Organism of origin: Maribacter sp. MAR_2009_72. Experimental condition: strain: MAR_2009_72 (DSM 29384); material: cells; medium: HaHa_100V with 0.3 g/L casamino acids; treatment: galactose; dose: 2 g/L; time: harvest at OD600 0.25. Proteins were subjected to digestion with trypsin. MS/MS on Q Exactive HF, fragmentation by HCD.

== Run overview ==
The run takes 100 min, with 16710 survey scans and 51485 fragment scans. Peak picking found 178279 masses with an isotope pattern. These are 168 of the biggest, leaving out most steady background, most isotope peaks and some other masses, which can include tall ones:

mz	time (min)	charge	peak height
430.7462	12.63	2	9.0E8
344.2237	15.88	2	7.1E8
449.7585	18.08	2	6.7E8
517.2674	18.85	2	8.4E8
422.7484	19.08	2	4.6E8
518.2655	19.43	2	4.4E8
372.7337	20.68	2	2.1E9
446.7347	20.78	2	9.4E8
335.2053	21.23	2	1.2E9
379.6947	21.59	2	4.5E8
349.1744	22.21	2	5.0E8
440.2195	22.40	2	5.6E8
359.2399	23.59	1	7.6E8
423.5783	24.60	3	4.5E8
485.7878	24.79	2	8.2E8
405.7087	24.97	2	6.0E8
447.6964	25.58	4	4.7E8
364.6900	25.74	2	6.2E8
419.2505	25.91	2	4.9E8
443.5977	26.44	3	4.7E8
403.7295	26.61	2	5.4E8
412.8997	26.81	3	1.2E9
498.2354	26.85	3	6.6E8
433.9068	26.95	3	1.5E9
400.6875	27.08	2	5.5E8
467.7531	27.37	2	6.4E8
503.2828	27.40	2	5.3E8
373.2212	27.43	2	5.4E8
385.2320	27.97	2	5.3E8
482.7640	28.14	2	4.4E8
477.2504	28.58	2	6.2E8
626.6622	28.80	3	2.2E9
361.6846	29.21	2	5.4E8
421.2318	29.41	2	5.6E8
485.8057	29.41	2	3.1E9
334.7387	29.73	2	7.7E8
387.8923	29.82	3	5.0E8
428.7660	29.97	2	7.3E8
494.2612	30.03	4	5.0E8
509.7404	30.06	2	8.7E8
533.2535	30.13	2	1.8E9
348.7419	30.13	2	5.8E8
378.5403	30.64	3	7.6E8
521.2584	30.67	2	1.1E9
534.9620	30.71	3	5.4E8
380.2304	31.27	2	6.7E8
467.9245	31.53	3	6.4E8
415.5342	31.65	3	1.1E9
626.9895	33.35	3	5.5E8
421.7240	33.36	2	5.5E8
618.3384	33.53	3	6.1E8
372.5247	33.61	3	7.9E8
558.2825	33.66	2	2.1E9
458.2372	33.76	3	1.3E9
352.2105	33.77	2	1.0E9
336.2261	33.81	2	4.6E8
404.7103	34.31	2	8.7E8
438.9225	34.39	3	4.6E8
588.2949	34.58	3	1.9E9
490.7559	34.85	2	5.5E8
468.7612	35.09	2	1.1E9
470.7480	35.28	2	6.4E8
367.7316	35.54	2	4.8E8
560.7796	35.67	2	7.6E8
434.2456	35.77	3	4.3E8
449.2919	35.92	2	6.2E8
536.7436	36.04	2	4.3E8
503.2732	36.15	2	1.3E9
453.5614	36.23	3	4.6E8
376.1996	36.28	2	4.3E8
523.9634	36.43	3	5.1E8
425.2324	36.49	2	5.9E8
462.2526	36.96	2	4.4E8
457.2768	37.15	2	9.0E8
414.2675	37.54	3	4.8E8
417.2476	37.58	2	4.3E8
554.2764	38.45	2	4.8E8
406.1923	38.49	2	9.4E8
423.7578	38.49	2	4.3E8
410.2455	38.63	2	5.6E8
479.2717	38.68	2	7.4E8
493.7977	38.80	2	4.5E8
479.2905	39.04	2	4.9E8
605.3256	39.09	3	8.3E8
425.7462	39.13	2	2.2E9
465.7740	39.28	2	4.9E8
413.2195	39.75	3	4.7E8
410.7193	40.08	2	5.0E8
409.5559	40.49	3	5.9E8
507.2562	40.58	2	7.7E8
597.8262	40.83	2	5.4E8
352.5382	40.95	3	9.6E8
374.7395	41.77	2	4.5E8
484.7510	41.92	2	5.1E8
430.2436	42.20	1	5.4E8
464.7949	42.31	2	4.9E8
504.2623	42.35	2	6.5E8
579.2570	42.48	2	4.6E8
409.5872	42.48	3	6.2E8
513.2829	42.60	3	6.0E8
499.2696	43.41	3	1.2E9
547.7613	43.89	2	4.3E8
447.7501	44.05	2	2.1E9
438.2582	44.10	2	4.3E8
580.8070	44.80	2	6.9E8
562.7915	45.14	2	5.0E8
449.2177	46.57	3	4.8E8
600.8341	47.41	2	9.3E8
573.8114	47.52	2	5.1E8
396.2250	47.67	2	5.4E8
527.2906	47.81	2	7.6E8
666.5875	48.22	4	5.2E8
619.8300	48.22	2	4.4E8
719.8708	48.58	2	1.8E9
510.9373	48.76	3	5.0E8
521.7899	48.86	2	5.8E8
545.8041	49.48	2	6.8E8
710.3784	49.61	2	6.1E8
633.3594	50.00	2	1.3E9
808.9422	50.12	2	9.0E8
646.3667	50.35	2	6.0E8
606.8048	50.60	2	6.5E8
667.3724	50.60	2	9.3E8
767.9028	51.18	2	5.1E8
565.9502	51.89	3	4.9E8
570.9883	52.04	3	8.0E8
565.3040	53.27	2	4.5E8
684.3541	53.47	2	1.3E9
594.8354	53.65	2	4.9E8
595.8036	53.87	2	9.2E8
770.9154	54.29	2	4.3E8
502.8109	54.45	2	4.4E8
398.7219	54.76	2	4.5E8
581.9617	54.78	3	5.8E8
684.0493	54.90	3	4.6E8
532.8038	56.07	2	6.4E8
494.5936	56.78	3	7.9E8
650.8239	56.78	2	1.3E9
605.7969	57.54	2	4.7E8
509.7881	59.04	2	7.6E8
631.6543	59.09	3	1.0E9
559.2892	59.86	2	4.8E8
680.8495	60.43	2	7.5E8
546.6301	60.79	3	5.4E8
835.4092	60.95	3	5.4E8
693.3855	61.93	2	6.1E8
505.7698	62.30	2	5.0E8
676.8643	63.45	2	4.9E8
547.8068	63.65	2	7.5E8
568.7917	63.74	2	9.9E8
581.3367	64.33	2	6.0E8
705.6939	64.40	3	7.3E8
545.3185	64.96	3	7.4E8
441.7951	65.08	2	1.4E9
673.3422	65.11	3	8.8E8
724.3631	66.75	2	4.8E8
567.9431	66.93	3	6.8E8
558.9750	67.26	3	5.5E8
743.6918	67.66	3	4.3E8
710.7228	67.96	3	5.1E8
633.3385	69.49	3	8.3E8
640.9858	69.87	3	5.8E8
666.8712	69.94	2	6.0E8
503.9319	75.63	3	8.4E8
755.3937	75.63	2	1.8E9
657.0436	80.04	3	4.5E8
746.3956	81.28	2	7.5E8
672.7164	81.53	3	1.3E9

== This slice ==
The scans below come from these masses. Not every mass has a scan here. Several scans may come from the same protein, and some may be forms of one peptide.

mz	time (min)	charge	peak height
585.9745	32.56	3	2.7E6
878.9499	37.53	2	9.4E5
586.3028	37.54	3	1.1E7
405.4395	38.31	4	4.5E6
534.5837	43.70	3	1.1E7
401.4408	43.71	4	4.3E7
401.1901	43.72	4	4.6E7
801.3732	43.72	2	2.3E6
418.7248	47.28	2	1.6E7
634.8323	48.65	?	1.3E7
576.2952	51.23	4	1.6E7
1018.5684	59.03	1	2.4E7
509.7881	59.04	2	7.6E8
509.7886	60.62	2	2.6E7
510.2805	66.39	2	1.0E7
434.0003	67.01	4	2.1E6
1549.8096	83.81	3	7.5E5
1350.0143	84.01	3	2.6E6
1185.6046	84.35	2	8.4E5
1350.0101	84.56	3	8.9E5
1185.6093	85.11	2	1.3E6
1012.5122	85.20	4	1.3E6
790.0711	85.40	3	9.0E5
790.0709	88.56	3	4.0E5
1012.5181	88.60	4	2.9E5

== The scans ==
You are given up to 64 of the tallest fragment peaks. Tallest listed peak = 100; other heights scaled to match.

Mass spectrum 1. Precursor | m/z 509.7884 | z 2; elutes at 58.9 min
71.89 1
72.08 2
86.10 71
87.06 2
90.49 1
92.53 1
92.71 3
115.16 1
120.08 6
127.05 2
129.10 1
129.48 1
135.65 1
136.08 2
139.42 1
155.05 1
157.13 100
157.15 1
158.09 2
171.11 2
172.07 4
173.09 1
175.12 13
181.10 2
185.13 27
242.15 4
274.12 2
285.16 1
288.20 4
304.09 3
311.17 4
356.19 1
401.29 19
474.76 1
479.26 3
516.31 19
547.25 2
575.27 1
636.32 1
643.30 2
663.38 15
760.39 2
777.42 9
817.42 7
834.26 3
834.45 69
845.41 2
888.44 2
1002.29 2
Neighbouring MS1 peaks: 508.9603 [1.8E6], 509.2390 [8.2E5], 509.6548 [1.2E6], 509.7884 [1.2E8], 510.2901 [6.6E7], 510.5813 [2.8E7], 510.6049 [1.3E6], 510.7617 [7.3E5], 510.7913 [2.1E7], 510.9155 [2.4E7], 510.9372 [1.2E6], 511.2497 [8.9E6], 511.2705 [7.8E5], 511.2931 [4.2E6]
Putative peptide: ALGNFDLLR 0.99
Fragment ions: 175.12 -> y1, 288.20 -> y2, 401.29 -> y3, 516.31 -> y4, 663.38 -> y5, 777.42 -> y6, 834.45 -> y7, 185.13 -> b2, 242.15 -> b3, 356.19 -> b4, 158.09 -> y1-NH3, 817.42 -> y7-NH3, 157.13 -> a2, 171.11 -> internal-LG, 172.07 -> internal-GN, 86.10 -> imm(L/I), 87.06 -> imm(N), 120.08 -> imm(F)

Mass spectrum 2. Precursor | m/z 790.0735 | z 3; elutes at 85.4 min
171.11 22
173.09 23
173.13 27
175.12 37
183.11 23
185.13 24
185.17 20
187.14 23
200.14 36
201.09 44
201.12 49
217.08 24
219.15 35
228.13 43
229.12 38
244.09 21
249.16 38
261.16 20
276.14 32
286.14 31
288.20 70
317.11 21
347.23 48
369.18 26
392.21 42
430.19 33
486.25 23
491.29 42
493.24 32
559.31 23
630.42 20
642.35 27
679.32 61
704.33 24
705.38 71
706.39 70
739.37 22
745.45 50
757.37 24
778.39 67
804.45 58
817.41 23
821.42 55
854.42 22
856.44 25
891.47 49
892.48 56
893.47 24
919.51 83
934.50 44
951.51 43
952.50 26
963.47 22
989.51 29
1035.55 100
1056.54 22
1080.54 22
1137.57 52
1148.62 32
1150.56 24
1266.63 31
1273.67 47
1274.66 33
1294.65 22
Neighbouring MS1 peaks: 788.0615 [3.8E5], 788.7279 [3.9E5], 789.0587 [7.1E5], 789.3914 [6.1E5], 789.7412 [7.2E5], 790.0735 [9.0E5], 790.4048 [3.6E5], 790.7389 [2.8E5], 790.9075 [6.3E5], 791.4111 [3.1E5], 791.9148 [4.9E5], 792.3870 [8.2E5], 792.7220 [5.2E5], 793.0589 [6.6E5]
Putative peptide: LGDTVGVDVFVEGEFVDVVGTSK 0.90
Fragment ions: 392.21 -> y4, 491.29 -> y5, 705.38 -> y7, 804.45 -> y8, 951.51 -> y9, 1137.57 -> y11, 1266.63 -> y12, 171.11 -> b2, 286.14 -> b3, 486.25 -> b5, 642.35 -> b7, 757.37 -> b8, 856.44 -> b9, 934.50 -> y9-NH3, 369.18 -> b4-H2O, 739.37 -> b8-H2O

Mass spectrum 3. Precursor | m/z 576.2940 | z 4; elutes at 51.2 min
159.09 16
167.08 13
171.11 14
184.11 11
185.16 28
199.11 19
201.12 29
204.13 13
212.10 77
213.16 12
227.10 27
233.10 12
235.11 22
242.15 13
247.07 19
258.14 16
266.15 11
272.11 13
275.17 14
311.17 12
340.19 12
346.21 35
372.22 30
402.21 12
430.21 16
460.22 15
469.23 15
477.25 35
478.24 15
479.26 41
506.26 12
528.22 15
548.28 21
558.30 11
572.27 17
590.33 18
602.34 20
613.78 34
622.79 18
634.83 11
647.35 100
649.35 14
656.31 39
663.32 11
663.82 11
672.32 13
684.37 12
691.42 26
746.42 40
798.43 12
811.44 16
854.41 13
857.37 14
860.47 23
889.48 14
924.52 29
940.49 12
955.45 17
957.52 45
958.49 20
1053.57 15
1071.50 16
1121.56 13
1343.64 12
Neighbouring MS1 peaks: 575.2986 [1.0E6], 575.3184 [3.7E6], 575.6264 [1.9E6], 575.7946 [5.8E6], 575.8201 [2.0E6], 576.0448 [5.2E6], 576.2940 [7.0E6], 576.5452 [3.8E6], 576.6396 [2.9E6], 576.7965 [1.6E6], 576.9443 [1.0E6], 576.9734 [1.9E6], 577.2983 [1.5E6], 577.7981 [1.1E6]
Putative peptide: KHGAFDPTTMGTVPNVGLMAQK selected as M+2 0.99
Fragment ions: 275.17 -> y2, 346.21 -> y3, 477.25 -> y4, 590.33 -> y5, 647.35 -> y6, 746.42 -> y7, 860.47 -> y8, 957.52 -> y9, 479.26 -> y9(2+), 656.31 -> b6, 854.41 -> b8, 955.45 -> b9, 478.24 -> b9(2+), 572.27 -> b11(2+), 622.79 -> b12(2+), 1343.64 -> b13, 672.32 -> b13(2+), 258.14 -> y2-NH3, 460.22 -> y4-NH3, 940.49 -> y9-NH3, 469.23 -> b9-H2O(2+), 613.78 -> b12-H2O(2+), 663.32 -> b13-H2O(2+), 663.82 -> b13-NH3(2+), 171.11 -> internal-GL, 184.11 -> internal-PN-CO, 199.11 -> internal-PT, 201.12 -> internal-TV, 212.10 -> internal-PN, 233.10 -> internal-TM, 311.17 -> internal-VPN

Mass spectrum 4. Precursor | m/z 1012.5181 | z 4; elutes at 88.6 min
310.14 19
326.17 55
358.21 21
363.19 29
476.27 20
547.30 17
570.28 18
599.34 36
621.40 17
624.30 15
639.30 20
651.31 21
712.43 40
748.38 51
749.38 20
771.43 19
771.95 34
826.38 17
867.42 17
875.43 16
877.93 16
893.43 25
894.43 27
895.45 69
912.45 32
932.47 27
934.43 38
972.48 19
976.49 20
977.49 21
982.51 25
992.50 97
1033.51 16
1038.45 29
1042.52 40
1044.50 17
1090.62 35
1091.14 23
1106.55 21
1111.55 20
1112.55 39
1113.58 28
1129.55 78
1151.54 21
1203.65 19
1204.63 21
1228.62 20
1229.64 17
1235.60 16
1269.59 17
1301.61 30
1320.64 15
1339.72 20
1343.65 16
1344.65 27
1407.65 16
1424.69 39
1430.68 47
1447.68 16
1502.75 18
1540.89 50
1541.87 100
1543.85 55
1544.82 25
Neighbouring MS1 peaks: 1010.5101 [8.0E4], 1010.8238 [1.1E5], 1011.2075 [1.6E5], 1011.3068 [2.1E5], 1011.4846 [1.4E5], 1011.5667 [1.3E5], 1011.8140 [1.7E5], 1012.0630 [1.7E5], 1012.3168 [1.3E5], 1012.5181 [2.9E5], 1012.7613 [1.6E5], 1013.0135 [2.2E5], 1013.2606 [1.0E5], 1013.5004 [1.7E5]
Putative peptide: IVLGSEIGPSGDANNPLDILLADNNLSDVSFFSNAIDTK selected as M+1 0.80
Fragment ions: 363.19 -> y3, 476.27 -> y4, 547.30 -> y5, 748.38 -> y7, 895.45 -> y8, 1042.52 -> y9, 1129.55 -> y10, 1228.62 -> y11, 1343.65 -> y12, 1430.68 -> y13, 599.34 -> b6, 712.43 -> b7, 1424.69 -> b15, 1111.55 -> y10-H2O, 877.93 -> y16-NH3(2+), 1407.65 -> b15-NH3, 326.17 -> internal-PLD, 1112.55 -> y10-H2O+i, 1344.65 -> y12+i

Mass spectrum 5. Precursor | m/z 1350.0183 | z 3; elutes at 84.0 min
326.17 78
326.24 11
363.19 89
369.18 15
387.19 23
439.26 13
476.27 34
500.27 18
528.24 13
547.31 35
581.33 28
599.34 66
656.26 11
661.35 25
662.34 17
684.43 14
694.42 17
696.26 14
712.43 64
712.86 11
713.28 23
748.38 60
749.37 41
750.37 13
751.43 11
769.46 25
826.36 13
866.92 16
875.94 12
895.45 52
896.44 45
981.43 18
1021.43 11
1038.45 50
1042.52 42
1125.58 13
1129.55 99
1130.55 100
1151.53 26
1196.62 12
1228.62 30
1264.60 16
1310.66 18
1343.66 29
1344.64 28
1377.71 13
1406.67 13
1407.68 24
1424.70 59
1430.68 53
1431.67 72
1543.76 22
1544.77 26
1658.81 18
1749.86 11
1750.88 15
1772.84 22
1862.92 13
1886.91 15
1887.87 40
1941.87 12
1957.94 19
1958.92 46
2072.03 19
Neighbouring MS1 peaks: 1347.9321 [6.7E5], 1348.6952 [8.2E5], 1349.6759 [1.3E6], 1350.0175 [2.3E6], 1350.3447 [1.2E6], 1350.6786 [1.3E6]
Putative peptide: IVLGSEIGPSGDANNPLDILLADNN(+0.98)LSDVSFFSNAIDTK selected as M+1 0.75; IVLGSEIGPSGDANNPLDILLADN(+0.98)NLSDVSFFSNAIDTK selected as M+1 0.15
Fragment ions (top candidate): 363.19 -> y3, 476.27 -> y4, 547.31 -> y5, 661.35 -> y6, 748.38 -> y7, 895.45 -> y8, 1042.52 -> y9, 1129.55 -> y10, 1228.62 -> y11, 1343.66 -> y12, 1430.68 -> y13, 1543.76 -> y14, 1658.81 -> y15, 1772.84 -> y16, 1887.87 -> y17, 1958.92 -> y18, 326.24 -> b3, 599.34 -> b6, 712.43 -> b7, 1125.58 -> b12, 1196.62 -> b13, 1310.66 -> b14, 1424.70 -> b15, 1749.86 -> b18, 1941.87 -> y18-NH3, 581.33 -> b6-H2O, 694.42 -> b7-H2O, 751.43 -> b8-H2O, 1407.68 -> b15-NH3, 684.43 -> a7, 326.17 -> internal-PLD, 387.19 -> internal-LGSE, 439.26 -> internal-PLDI, 1130.55 -> y10+i, 1544.77 -> y14+i, 1750.88 -> b18+i

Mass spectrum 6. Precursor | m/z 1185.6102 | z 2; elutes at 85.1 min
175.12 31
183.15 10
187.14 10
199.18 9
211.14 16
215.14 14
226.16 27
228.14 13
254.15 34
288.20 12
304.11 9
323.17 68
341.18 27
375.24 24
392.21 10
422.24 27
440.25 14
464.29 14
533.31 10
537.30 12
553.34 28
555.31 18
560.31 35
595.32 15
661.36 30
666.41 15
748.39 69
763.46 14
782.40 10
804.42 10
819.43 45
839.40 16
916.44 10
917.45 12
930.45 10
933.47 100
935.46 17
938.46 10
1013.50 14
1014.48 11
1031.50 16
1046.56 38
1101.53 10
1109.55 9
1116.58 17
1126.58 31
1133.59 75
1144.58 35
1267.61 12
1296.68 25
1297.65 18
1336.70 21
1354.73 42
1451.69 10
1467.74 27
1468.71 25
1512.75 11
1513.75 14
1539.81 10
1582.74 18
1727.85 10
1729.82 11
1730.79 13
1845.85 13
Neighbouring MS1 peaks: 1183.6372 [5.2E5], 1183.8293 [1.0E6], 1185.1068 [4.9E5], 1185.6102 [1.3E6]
Putative peptide: LGDTVGVDVFVEGEFVDVVGTSK selected as M+2 0.60; ETISTIDINYFLRM(+15.99)PNLTGR 0.05
The evidence is split between these peptides.
Fragment ions (top candidate): 392.21 -> y4, 1512.75 -> y14, 933.47 -> y18-NH3(2+), 1513.75 -> y14+i

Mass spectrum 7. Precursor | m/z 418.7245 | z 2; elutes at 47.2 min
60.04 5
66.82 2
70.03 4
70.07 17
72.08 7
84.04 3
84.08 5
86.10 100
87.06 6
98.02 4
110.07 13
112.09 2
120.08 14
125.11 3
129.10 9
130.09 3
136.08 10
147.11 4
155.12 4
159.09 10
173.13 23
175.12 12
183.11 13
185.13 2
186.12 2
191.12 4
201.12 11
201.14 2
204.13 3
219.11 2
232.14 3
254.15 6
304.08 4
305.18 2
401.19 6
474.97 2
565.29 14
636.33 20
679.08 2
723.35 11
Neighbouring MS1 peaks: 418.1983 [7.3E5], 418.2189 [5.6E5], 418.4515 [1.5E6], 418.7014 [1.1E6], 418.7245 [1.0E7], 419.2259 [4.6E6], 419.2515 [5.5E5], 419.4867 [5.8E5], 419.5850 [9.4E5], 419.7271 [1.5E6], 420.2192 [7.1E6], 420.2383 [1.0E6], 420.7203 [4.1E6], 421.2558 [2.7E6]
Putative peptide: LSAFWGR 0.98
Fragment ions: 175.12 -> y1, 232.14 -> y2, 565.29 -> y4, 636.33 -> y5, 723.35 -> y6, 201.12 -> b2, 401.19 -> y3-NH3, 183.11 -> b2-H2O, 254.15 -> b3-H2O, 173.13 -> a2, 191.12 -> internal-AF-CO, 219.11 -> internal-AF, 60.04 -> imm(S), 86.10 -> imm(L/I), 112.09 -> imm(R-NH3), 120.08 -> imm(F), 159.09 -> imm(W)

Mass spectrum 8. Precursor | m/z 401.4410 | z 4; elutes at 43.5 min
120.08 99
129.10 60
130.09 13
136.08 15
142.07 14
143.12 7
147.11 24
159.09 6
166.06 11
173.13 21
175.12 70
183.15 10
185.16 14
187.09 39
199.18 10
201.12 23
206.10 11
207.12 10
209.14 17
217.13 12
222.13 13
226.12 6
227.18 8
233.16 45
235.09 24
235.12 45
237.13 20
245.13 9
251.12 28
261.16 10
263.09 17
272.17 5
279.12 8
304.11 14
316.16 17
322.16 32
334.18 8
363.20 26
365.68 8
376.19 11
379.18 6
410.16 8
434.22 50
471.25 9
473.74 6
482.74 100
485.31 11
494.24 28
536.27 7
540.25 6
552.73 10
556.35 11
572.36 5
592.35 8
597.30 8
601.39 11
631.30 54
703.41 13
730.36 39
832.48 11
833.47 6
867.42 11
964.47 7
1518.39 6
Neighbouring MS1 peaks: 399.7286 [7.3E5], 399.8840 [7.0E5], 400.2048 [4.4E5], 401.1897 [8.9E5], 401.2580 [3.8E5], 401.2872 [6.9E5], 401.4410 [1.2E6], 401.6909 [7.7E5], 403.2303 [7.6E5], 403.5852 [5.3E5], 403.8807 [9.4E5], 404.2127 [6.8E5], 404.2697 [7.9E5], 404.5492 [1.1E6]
Putative peptide: MMFIDPHVHMTSR selected as M+1 0.99
Fragment ions: 175.12 -> y1, 363.20 -> y3, 494.24 -> y4, 631.30 -> y5, 730.36 -> y6, 365.68 -> y6(2+), 867.42 -> y7, 434.22 -> y7(2+), 964.47 -> y8, 482.74 -> y8(2+), 322.16 -> y8(3+), 540.25 -> y9(2+), 263.09 -> b2, 410.16 -> b3, 245.13 -> y2-NH3, 473.74 -> y8-H2O(2+), 235.09 -> a2, 207.12 -> internal-PH-CO, 209.14 -> internal-HV-CO, 233.16 -> internal-FI-CO, 235.12 -> internal-PH, 237.13 -> internal-HV, 251.12 -> internal-MF-CO, 261.16 -> internal-FI, 279.12 -> internal-MF, 334.18 -> internal-PHV, 376.19 -> internal-FID, 471.25 -> internal-PHVH, 120.08 -> imm(F)

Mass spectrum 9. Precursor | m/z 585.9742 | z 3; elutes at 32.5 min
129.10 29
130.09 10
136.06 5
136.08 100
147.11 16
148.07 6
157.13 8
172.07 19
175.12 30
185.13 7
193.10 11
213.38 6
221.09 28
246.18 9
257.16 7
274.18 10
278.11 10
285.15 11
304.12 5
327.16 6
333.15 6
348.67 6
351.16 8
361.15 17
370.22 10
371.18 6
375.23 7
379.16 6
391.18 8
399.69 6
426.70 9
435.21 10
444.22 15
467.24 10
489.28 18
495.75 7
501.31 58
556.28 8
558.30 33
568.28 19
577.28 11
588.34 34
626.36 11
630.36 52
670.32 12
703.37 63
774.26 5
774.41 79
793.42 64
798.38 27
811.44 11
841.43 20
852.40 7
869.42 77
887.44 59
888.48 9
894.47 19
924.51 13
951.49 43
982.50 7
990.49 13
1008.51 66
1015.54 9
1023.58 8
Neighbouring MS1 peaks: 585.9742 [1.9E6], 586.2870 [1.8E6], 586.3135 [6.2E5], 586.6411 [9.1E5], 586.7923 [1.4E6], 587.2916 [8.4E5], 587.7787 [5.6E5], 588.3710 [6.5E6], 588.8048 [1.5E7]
Putative peptide: LRNGDNAGALADVNTVR 0.99
Fragment ions: 175.12 -> y1, 274.18 -> y2, 375.23 -> y3, 489.28 -> y4, 588.34 -> y5, 703.37 -> y6, 774.41 -> y7, 1015.54 -> y10, 556.28 -> b5, 670.32 -> b6, 371.18 -> b7(2+), 798.38 -> b8, 399.69 -> b8(2+), 869.42 -> b9, 435.21 -> b9(2+), 982.50 -> b10, 257.16 -> y2-NH3, 391.18 -> b8-NH3(2+), 852.40 -> b9-NH3, 426.70 -> b9-NH3(2+), 841.43 -> a9
Apparently also in the isolation window: YGGTYEGGIVR [z=2] - 221.09 -> b2, 278.11 -> b3, 379.16 -> b4, 501.31 -> y5, 630.36 -> y6, 793.42 -> y7, 951.49 -> y9, 1008.51 -> y10

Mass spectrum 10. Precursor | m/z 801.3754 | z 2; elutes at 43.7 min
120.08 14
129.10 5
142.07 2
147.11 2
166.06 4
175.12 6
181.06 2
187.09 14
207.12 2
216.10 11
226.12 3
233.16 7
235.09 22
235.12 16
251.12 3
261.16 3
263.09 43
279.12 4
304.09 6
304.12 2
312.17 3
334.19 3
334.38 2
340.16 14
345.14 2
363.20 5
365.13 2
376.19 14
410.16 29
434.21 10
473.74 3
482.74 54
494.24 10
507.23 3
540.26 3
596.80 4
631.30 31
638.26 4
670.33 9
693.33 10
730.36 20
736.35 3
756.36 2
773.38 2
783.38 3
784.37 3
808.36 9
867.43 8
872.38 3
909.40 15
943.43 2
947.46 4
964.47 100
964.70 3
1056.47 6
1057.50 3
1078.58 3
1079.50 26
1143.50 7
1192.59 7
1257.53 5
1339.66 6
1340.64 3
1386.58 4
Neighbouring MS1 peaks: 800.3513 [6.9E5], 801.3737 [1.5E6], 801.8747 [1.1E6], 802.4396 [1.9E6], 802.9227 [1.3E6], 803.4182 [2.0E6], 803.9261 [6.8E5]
Putative peptide: MMFIDPHVHMTSR 0.99
Fragment ions: 175.12 -> y1, 363.20 -> y3, 494.24 -> y4, 631.30 -> y5, 730.36 -> y6, 867.43 -> y7, 434.21 -> y7(2+), 964.47 -> y8, 482.74 -> y8(2+), 1079.50 -> y9, 540.26 -> y9(2+), 1192.59 -> y10, 596.80 -> y10(2+), 1339.66 -> y11, 670.33 -> y11(2+), 263.09 -> b2, 410.16 -> b3, 638.26 -> b5, 872.38 -> b7, 947.46 -> y8-NH3, 473.74 -> y8-H2O(2+), 235.09 -> a2, 207.12 -> internal-PH-CO, 233.16 -> internal-FI-CO, 235.12 -> internal-PH, 251.12 -> internal-MF-CO, 261.16 -> internal-FI, 279.12 -> internal-MF, 334.19 -> internal-PHV, 376.19 -> internal-FID, 507.23 -> internal-MFID, 120.08 -> imm(F)
Apparently also in the isolation window: SQENSFTDGSSWTR [z=2] - 216.10 -> b2, 345.14 -> b3, 693.33 -> y6, 808.36 -> y7, 909.40 -> y8, 1056.47 -> y9, 1143.50 -> y10

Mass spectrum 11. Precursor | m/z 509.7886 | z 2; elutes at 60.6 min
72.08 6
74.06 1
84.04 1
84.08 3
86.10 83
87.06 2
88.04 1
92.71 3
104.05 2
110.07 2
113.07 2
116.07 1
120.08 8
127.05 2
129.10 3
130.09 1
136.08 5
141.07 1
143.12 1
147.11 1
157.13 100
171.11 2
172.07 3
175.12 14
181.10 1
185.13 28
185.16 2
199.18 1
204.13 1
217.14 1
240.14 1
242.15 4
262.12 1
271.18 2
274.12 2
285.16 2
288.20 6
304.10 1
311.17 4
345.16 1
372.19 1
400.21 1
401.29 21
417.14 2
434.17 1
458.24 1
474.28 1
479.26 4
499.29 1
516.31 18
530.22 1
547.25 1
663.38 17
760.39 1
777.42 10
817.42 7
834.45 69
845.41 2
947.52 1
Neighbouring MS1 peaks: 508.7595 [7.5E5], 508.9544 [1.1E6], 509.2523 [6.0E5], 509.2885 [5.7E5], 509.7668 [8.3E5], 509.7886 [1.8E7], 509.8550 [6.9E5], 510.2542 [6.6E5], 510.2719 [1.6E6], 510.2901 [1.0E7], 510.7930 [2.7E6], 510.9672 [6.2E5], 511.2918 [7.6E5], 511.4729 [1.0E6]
The same precursor as scan 1, but 2 min later. Shared peaks include scan 1's b3, y1, y2, y3, y4, y5, y6 and y7.
Putative peptide: ALGNFDLLR 0.99
Fragment ions: 175.12 -> y1, 288.20 -> y2, 401.29 -> y3, 516.31 -> y4, 663.38 -> y5, 777.42 -> y6, 834.45 -> y7, 947.52 -> y8, 185.13 -> b2, 242.15 -> b3, 271.18 -> y2-NH3, 499.29 -> y4-NH3, 760.39 -> y6-NH3, 817.42 -> y7-NH3, 157.13 -> a2, 143.12 -> internal-LG-CO, 171.11 -> internal-LG, 172.07 -> internal-GN, 262.12 -> internal-NF, 285.16 -> internal-LGN, 434.17 -> internal-GNFD, 86.10 -> imm(L/I), 87.06 -> imm(N), 88.04 -> imm(D), 120.08 -> imm(F)

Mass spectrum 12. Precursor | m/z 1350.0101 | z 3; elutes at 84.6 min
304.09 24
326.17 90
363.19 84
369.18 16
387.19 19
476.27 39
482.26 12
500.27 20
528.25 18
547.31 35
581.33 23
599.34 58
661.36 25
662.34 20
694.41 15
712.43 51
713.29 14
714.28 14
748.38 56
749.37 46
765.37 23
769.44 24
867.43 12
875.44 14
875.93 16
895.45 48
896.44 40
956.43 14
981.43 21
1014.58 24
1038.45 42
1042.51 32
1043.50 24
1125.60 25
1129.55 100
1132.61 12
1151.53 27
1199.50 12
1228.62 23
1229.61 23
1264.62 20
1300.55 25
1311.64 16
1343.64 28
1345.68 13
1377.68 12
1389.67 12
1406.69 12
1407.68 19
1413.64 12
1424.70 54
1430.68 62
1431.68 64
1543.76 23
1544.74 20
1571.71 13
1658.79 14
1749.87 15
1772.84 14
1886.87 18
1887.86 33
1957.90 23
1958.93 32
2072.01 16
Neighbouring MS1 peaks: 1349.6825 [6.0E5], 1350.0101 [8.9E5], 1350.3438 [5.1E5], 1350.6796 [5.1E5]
Putative peptide: IVLGSEIGPSGDANNPLDILLADNN(+0.98)LSDVSFFSNAIDTK selected as M+1 0.75; IVLGSEIGPSGDANNPLDILLADN(+0.98)NLSDVSFFSNAIDTK selected as M+1 0.10; IVLGSEIGPSGDANNPLDILLADNNLSDVSFFSNAIDTK selected as M+2 0.05
Deamidation and a 13C precursor both add about 1 Da.
Fragment ions (top candidate): 363.19 -> y3, 476.27 -> y4, 547.31 -> y5, 661.36 -> y6, 748.38 -> y7, 895.45 -> y8, 1042.51 -> y9, 1129.55 -> y10, 1228.62 -> y11, 1343.64 -> y12, 1430.68 -> y13, 1543.76 -> y14, 1658.79 -> y15, 1772.84 -> y16, 1887.86 -> y17, 1958.93 -> y18, 2072.01 -> y19, 599.34 -> b6, 712.43 -> b7, 769.44 -> b8, 1125.60 -> b12, 1424.70 -> b15, 1749.87 -> b18, 1413.64 -> y13-NH3, 581.33 -> b6-H2O, 694.41 -> b7-H2O, 1406.69 -> b15-H2O, 1407.68 -> b15-NH3, 326.17 -> internal-PLD, 387.19 -> internal-LGSE, 1229.61 -> y11+i, 1431.68 -> y13+i

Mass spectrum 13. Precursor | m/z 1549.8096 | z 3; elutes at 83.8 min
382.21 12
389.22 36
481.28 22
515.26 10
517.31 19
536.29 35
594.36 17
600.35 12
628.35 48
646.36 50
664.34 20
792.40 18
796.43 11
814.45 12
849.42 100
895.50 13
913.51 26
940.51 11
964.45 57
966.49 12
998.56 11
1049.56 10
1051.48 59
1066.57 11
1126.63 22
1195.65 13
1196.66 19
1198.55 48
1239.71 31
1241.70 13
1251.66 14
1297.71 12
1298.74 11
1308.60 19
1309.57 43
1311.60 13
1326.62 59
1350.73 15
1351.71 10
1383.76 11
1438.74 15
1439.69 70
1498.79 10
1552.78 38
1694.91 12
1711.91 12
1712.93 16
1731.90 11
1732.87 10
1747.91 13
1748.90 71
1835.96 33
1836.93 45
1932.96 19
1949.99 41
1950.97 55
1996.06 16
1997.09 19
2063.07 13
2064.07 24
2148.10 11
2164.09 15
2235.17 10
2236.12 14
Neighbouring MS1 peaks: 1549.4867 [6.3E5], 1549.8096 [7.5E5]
Putative peptide: no peptide assigned

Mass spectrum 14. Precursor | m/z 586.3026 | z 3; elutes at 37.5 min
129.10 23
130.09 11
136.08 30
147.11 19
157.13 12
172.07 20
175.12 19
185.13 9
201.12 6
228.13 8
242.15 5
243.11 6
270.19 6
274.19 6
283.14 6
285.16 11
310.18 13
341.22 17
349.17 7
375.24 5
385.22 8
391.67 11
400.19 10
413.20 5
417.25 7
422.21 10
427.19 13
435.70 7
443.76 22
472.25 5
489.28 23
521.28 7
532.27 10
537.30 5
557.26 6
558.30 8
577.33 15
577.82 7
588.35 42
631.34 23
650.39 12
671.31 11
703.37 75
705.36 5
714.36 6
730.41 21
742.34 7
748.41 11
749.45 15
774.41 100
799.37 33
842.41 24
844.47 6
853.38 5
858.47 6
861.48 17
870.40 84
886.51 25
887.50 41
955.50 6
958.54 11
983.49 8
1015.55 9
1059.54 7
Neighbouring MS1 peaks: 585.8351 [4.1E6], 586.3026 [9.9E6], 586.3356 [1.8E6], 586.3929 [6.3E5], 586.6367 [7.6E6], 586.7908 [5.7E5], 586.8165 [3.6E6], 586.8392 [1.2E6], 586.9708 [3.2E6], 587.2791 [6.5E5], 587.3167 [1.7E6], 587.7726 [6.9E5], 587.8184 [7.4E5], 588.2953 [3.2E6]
Against scan 9, this peptide measures about 0.99 Da heavier. The peaks in common include scan 9's y1, y2, y3, y4, y5, y6, y7 and y10. Shifted by that mass, divided by the ion's charge: scan 9's b5 to 557.26, b6 to 671.31, b8 to 799.37, b8(2+) to 400.19, b9 to 870.40.
Putative peptide: LRN(+0.98)GDNAGALADVNTVR 0.98
Fragment ions: 175.12 -> y1, 274.19 -> y2, 375.24 -> y3, 489.28 -> y4, 588.35 -> y5, 703.37 -> y6, 774.41 -> y7, 887.50 -> y8, 958.54 -> y9, 1015.55 -> y10, 270.19 -> b2, 385.22 -> b3, 557.26 -> b5, 671.31 -> b6, 742.34 -> b7, 799.37 -> b8, 400.19 -> b8(2+), 870.40 -> b9, 435.70 -> b9(2+), 983.49 -> b10, 472.25 -> y4-NH3, 391.67 -> b8-NH3(2+), 853.38 -> b9-NH3, 427.19 -> b9-NH3(2+), 842.41 -> a9, 955.50 -> a10, 157.13 -> internal-AL-CO, 185.13 -> internal-AL, 201.12 -> internal-TV, 242.15 -> internal-GAL, 243.11 -> internal-NAG

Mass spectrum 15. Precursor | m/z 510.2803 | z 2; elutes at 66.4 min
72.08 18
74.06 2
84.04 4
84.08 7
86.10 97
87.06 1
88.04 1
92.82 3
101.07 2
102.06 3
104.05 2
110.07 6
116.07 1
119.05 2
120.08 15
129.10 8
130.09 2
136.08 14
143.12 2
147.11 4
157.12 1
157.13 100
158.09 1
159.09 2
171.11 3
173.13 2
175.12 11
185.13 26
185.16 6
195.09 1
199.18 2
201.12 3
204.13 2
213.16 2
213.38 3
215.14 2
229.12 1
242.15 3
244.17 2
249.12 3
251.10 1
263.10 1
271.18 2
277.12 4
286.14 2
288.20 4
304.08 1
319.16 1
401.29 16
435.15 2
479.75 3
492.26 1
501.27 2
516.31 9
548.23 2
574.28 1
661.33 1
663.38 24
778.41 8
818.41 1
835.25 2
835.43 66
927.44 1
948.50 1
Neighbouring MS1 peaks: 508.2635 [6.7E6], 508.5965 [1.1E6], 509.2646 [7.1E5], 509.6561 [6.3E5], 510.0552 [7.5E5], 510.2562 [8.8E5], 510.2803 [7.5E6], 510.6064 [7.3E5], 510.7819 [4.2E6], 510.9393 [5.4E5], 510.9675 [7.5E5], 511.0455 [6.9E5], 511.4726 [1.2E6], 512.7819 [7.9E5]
Relative to scan 11, this peptide measures about 0.98 Da heavier. Recurring here: that scan's b2, b3, y1, y2, y3, y4 and y5. Shifted by that mass: scan 11's y6 to 778.41, y7 to 835.43.
Putative peptide: ALGN(+0.98)FDLLR 0.99
Fragment ions: 175.12 -> y1, 288.20 -> y2, 401.29 -> y3, 516.31 -> y4, 663.38 -> y5, 778.41 -> y6, 835.43 -> y7, 185.13 -> b2, 242.15 -> b3, 158.09 -> y1-NH3, 271.18 -> y2-NH3, 818.41 -> y7-NH3, 157.13 -> a2, 501.27 -> prec-H2O(2+), 143.12 -> internal-LG-CO, 171.11 -> internal-LG, 201.12 -> internal-DL-CO, 229.12 -> internal-DL, 263.10 -> internal-N(+0.98)F, 286.14 -> internal-LGN(+0.98), 435.15 -> internal-GN(+0.98)FD, 86.10 -> imm(L/I), 88.04 -> imm(D), 120.08 -> imm(F)

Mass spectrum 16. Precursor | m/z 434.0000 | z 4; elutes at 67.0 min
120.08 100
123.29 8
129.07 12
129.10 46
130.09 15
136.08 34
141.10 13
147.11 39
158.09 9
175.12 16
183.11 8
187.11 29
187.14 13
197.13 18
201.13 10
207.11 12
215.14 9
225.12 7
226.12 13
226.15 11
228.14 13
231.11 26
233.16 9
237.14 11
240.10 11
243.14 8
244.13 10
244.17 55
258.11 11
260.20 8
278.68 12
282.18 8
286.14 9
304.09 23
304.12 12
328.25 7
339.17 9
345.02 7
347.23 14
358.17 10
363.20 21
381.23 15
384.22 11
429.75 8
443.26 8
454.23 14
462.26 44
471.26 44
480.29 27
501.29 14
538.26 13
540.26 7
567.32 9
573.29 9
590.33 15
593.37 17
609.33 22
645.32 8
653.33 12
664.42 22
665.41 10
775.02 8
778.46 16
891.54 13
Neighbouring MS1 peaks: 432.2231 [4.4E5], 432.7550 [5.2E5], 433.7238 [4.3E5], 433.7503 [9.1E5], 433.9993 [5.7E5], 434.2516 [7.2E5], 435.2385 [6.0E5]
Putative peptide: no peptide assigned
Some peaks fit a peptide that may have been co-isolated: DKNLLEQLNAIVHPK [z=4] - 147.11 -> y1, 244.13 -> b2, 244.17 -> y2, 358.17 -> b3, 381.23 -> y3, 471.26 -> b4, 480.29 -> y4, 593.37 -> y5, 664.42 -> y6, 778.46 -> y7, 891.54 -> y8

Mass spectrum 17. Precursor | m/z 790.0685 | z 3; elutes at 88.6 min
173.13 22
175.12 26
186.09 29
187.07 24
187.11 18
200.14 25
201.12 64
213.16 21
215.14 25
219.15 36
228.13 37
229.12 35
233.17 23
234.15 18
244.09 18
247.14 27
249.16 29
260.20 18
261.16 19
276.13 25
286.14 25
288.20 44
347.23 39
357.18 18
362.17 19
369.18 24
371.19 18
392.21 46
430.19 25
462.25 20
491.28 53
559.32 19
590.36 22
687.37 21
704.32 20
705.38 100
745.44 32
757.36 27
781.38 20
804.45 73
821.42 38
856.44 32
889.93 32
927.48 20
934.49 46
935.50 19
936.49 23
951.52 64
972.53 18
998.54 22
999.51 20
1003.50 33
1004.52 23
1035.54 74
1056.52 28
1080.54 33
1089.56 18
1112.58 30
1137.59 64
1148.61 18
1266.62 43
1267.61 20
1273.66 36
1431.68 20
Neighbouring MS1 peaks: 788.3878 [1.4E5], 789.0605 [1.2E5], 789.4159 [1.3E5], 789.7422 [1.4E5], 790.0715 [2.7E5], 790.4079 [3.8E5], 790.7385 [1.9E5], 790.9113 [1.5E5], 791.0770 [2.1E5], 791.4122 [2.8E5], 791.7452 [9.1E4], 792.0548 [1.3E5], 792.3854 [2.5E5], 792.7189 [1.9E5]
The same precursor as scan 2, but 3 min later. Recurring here: that scan's b9, y4, y5, y7, y8, y9, y11 and y12.
Putative peptide: LGDTVGVDVFVEGEFVDVVGTSK 0.99
Fragment ions: 234.15 -> y2, 392.21 -> y4, 491.28 -> y5, 590.36 -> y6, 705.38 -> y7, 804.45 -> y8, 951.52 -> y9, 1080.54 -> y10, 1137.59 -> y11, 1266.62 -> y12, 286.14 -> b3, 856.44 -> b9, 1003.50 -> b10, 687.37 -> y7-H2O, 934.49 -> y9-NH3, 369.18 -> b4-H2O, 362.17 -> internal-DVF, 371.19 -> internal-VGVD

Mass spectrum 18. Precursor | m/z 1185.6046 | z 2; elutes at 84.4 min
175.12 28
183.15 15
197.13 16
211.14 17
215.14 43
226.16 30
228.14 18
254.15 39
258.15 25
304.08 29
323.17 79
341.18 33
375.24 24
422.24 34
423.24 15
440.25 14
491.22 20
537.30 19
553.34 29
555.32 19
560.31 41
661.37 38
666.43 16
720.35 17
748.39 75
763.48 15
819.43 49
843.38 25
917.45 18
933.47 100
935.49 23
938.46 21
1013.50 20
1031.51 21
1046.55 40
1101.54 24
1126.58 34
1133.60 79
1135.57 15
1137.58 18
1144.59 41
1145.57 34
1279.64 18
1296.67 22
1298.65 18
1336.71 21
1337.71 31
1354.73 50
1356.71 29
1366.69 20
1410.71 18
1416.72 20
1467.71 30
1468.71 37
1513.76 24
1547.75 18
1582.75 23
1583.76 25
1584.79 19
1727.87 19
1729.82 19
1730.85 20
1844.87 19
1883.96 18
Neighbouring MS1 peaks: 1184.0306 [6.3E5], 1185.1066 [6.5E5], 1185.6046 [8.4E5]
Putative peptide: LGDTVGVDVFVEGEFVDVVGTSK selected as M+2 0.60
Fragment ions: 1137.58 -> y11, 933.47 -> y18-NH3(2+), 258.15 -> a3

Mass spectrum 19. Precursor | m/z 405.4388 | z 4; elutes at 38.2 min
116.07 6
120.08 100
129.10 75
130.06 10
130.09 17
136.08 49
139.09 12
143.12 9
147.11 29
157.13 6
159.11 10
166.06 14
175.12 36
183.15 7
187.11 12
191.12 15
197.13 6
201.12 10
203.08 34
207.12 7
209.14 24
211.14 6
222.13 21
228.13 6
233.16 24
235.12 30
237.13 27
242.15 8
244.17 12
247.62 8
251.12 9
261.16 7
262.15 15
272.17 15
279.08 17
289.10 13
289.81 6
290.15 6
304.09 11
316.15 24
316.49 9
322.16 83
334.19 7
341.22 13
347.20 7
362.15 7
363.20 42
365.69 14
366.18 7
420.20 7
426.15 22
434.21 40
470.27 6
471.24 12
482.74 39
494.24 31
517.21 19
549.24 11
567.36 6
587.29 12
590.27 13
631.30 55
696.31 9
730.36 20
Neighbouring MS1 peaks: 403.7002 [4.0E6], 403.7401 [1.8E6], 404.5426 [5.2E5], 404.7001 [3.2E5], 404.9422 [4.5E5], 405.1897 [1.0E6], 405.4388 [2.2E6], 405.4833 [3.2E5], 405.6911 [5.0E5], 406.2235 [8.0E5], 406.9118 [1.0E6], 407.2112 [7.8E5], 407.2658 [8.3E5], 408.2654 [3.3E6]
Putative peptide: M(+15.99)MFIDPHVHMTSR selected as M+1 0.70; MM(+15.99)FIDPHVHMTSR selected as M+1 0.25
Same sequence; the site is what is uncertain.
Fragment ions (top candidate): 175.12 -> y1, 262.15 -> y2, 363.20 -> y3, 494.24 -> y4, 247.62 -> y4(2+), 631.30 -> y5, 316.15 -> y5(2+), 730.36 -> y6, 365.69 -> y6(2+), 434.21 -> y7(2+), 289.81 -> y7(3+), 482.74 -> y8(2+), 322.16 -> y8(3+), 279.08 -> b2, 426.15 -> b3, 362.15 -> b3-CH4SO, 590.27 -> b5-CH4SO, 207.12 -> internal-PH-CO, 209.14 -> internal-HV-CO, 233.16 -> internal-FI-CO, 235.12 -> internal-PH, 237.13 -> internal-HV, 261.16 -> internal-FI, 334.19 -> internal-PHV, 471.24 -> internal-PHVH, 120.08 -> imm(F), 290.15 -> y7(3+)+i

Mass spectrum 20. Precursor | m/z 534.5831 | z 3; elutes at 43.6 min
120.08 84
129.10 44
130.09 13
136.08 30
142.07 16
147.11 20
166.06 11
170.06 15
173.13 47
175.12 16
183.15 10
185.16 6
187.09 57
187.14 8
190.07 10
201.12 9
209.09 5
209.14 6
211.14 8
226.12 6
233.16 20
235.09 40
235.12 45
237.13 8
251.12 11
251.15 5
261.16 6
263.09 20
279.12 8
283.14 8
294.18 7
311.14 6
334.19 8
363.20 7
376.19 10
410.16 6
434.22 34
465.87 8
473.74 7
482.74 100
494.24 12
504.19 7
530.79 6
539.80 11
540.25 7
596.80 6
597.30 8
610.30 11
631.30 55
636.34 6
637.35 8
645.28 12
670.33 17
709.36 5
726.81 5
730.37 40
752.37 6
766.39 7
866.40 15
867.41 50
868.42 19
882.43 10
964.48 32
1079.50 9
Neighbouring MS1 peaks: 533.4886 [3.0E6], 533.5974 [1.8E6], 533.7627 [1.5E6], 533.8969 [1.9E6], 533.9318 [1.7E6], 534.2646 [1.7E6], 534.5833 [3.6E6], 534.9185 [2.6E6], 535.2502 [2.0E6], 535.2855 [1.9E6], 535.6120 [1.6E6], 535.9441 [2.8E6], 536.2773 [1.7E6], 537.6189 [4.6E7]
Same neutral mass as scan 10, in a different charge state and at about the same time. The peaks in common include scan 10's y6, y7(2+), y8, y8(2+), y9, y9(2+), y10(2+) and y11(2+).
Putative peptide: MMFIDPHVHMTSR 0.99
Fragment ions: 175.12 -> y1, 363.20 -> y3, 494.24 -> y4, 631.30 -> y5, 730.37 -> y6, 434.22 -> y7(2+), 964.48 -> y8, 482.74 -> y8(2+), 1079.50 -> y9, 540.25 -> y9(2+), 596.80 -> y10(2+), 670.33 -> y11(2+), 263.09 -> b2, 410.16 -> b3, 473.74 -> y8-H2O(2+), 235.09 -> a2, 209.14 -> internal-HV-CO, 233.16 -> internal-FI-CO, 235.12 -> internal-PH, 237.13 -> internal-HV, 251.12 -> internal-MF-CO, 261.16 -> internal-FI, 279.12 -> internal-MF, 334.19 -> internal-PHV, 376.19 -> internal-FID, 120.08 -> imm(F), 597.30 -> y10(2+)+i

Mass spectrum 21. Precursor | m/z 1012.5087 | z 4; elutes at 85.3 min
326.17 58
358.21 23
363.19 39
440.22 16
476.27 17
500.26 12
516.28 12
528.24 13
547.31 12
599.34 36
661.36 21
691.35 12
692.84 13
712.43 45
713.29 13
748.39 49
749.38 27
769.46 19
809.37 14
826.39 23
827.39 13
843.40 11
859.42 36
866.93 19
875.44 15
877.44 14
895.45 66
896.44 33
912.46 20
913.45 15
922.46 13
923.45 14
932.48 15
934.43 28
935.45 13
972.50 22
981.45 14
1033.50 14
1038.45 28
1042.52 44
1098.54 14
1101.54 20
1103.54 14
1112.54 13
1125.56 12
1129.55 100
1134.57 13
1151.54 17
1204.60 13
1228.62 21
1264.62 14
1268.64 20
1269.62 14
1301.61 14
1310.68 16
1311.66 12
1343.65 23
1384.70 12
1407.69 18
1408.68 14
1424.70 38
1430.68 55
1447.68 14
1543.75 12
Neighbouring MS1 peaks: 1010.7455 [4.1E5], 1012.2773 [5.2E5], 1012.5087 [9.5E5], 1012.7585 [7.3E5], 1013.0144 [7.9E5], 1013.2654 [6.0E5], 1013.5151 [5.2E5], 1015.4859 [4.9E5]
Putative peptide: IVLGSEIGPSGDANNPLDILLADNNLSDVSFFSNAIDTK selected as M+1 0.60; IVLGSEIGPSGDANNPLDILLADNN(+0.98)LSDVSFFSNAIDTK 0.10; IVLGSEIGPSGDANNPLDILLADN(+0.98)NLSDVSFFSNAIDTK 0.10
Deamidation and a 13C precursor both add about 1 Da.
Fragment ions (top candidate): 363.19 -> y3, 476.27 -> y4, 547.31 -> y5, 661.36 -> y6, 748.39 -> y7, 895.45 -> y8, 1042.52 -> y9, 1129.55 -> y10, 1228.62 -> y11, 1343.65 -> y12, 1430.68 -> y13, 1543.75 -> y14, 1311.66 -> y24(2+), 599.34 -> b6, 712.43 -> b7, 769.46 -> b8, 1125.56 -> b12, 1310.68 -> b14, 1424.70 -> b15, 877.44 -> y8-H2O, 1112.54 -> y10-NH3, 935.45 -> y17-NH3(2+), 1407.69 -> b15-NH3, 326.17 -> internal-PLD, 440.22 -> internal-NPLD

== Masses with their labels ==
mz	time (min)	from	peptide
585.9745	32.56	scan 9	LRNGDNAGALADVNTVR
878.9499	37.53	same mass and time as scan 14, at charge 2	LRN(+0.98)GDNAGALADVNTVR
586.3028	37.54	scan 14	LRN(+0.98)GDNAGALADVNTVR
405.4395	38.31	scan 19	M(+15.99)MFIDPHVHMTSR selected as M+1 (site uncertain)
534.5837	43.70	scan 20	MMFIDPHVHMTSR
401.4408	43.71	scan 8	MMFIDPHVHMTSR selected as M+1
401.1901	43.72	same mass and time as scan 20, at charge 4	MMFIDPHVHMTSR
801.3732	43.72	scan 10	MMFIDPHVHMTSR
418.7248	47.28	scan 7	LSAFWGR
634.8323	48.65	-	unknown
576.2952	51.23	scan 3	KHGAFDPTTMGTVPNVGLMAQK selected as M+2
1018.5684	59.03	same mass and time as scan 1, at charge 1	ALGNFDLLR
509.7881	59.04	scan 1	ALGNFDLLR
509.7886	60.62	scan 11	ALGNFDLLR
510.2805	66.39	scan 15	ALGN(+0.98)FDLLR
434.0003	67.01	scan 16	unknown
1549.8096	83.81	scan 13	unknown
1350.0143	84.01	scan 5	IVLGSEIGPSGDANNPLDILLADNN(+0.98)LSDVSFFSNAIDTK selected as M+1 (uncertain)
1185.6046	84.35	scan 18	LGDTVGVDVFVEGEFVDVVGTSK selected as M+2 (uncertain)
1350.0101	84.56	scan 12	IVLGSEIGPSGDANNPLDILLADNN(+0.98)LSDVSFFSNAIDTK selected as M+1 (uncertain)
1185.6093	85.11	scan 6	LGDTVGVDVFVEGEFVDVVGTSK selected as M+2 (uncertain)
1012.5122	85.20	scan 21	IVLGSEIGPSGDANNPLDILLADNNLSDVSFFSNAIDTK selected as M+1 (uncertain)
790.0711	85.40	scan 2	LGDTVGVDVFVEGEFVDVVGTSK
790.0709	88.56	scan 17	LGDTVGVDVFVEGEFVDVVGTSK
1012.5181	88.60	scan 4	IVLGSEIGPSGDANNPLDILLADNNLSDVSFFSNAIDTK selected as M+1 (uncertain)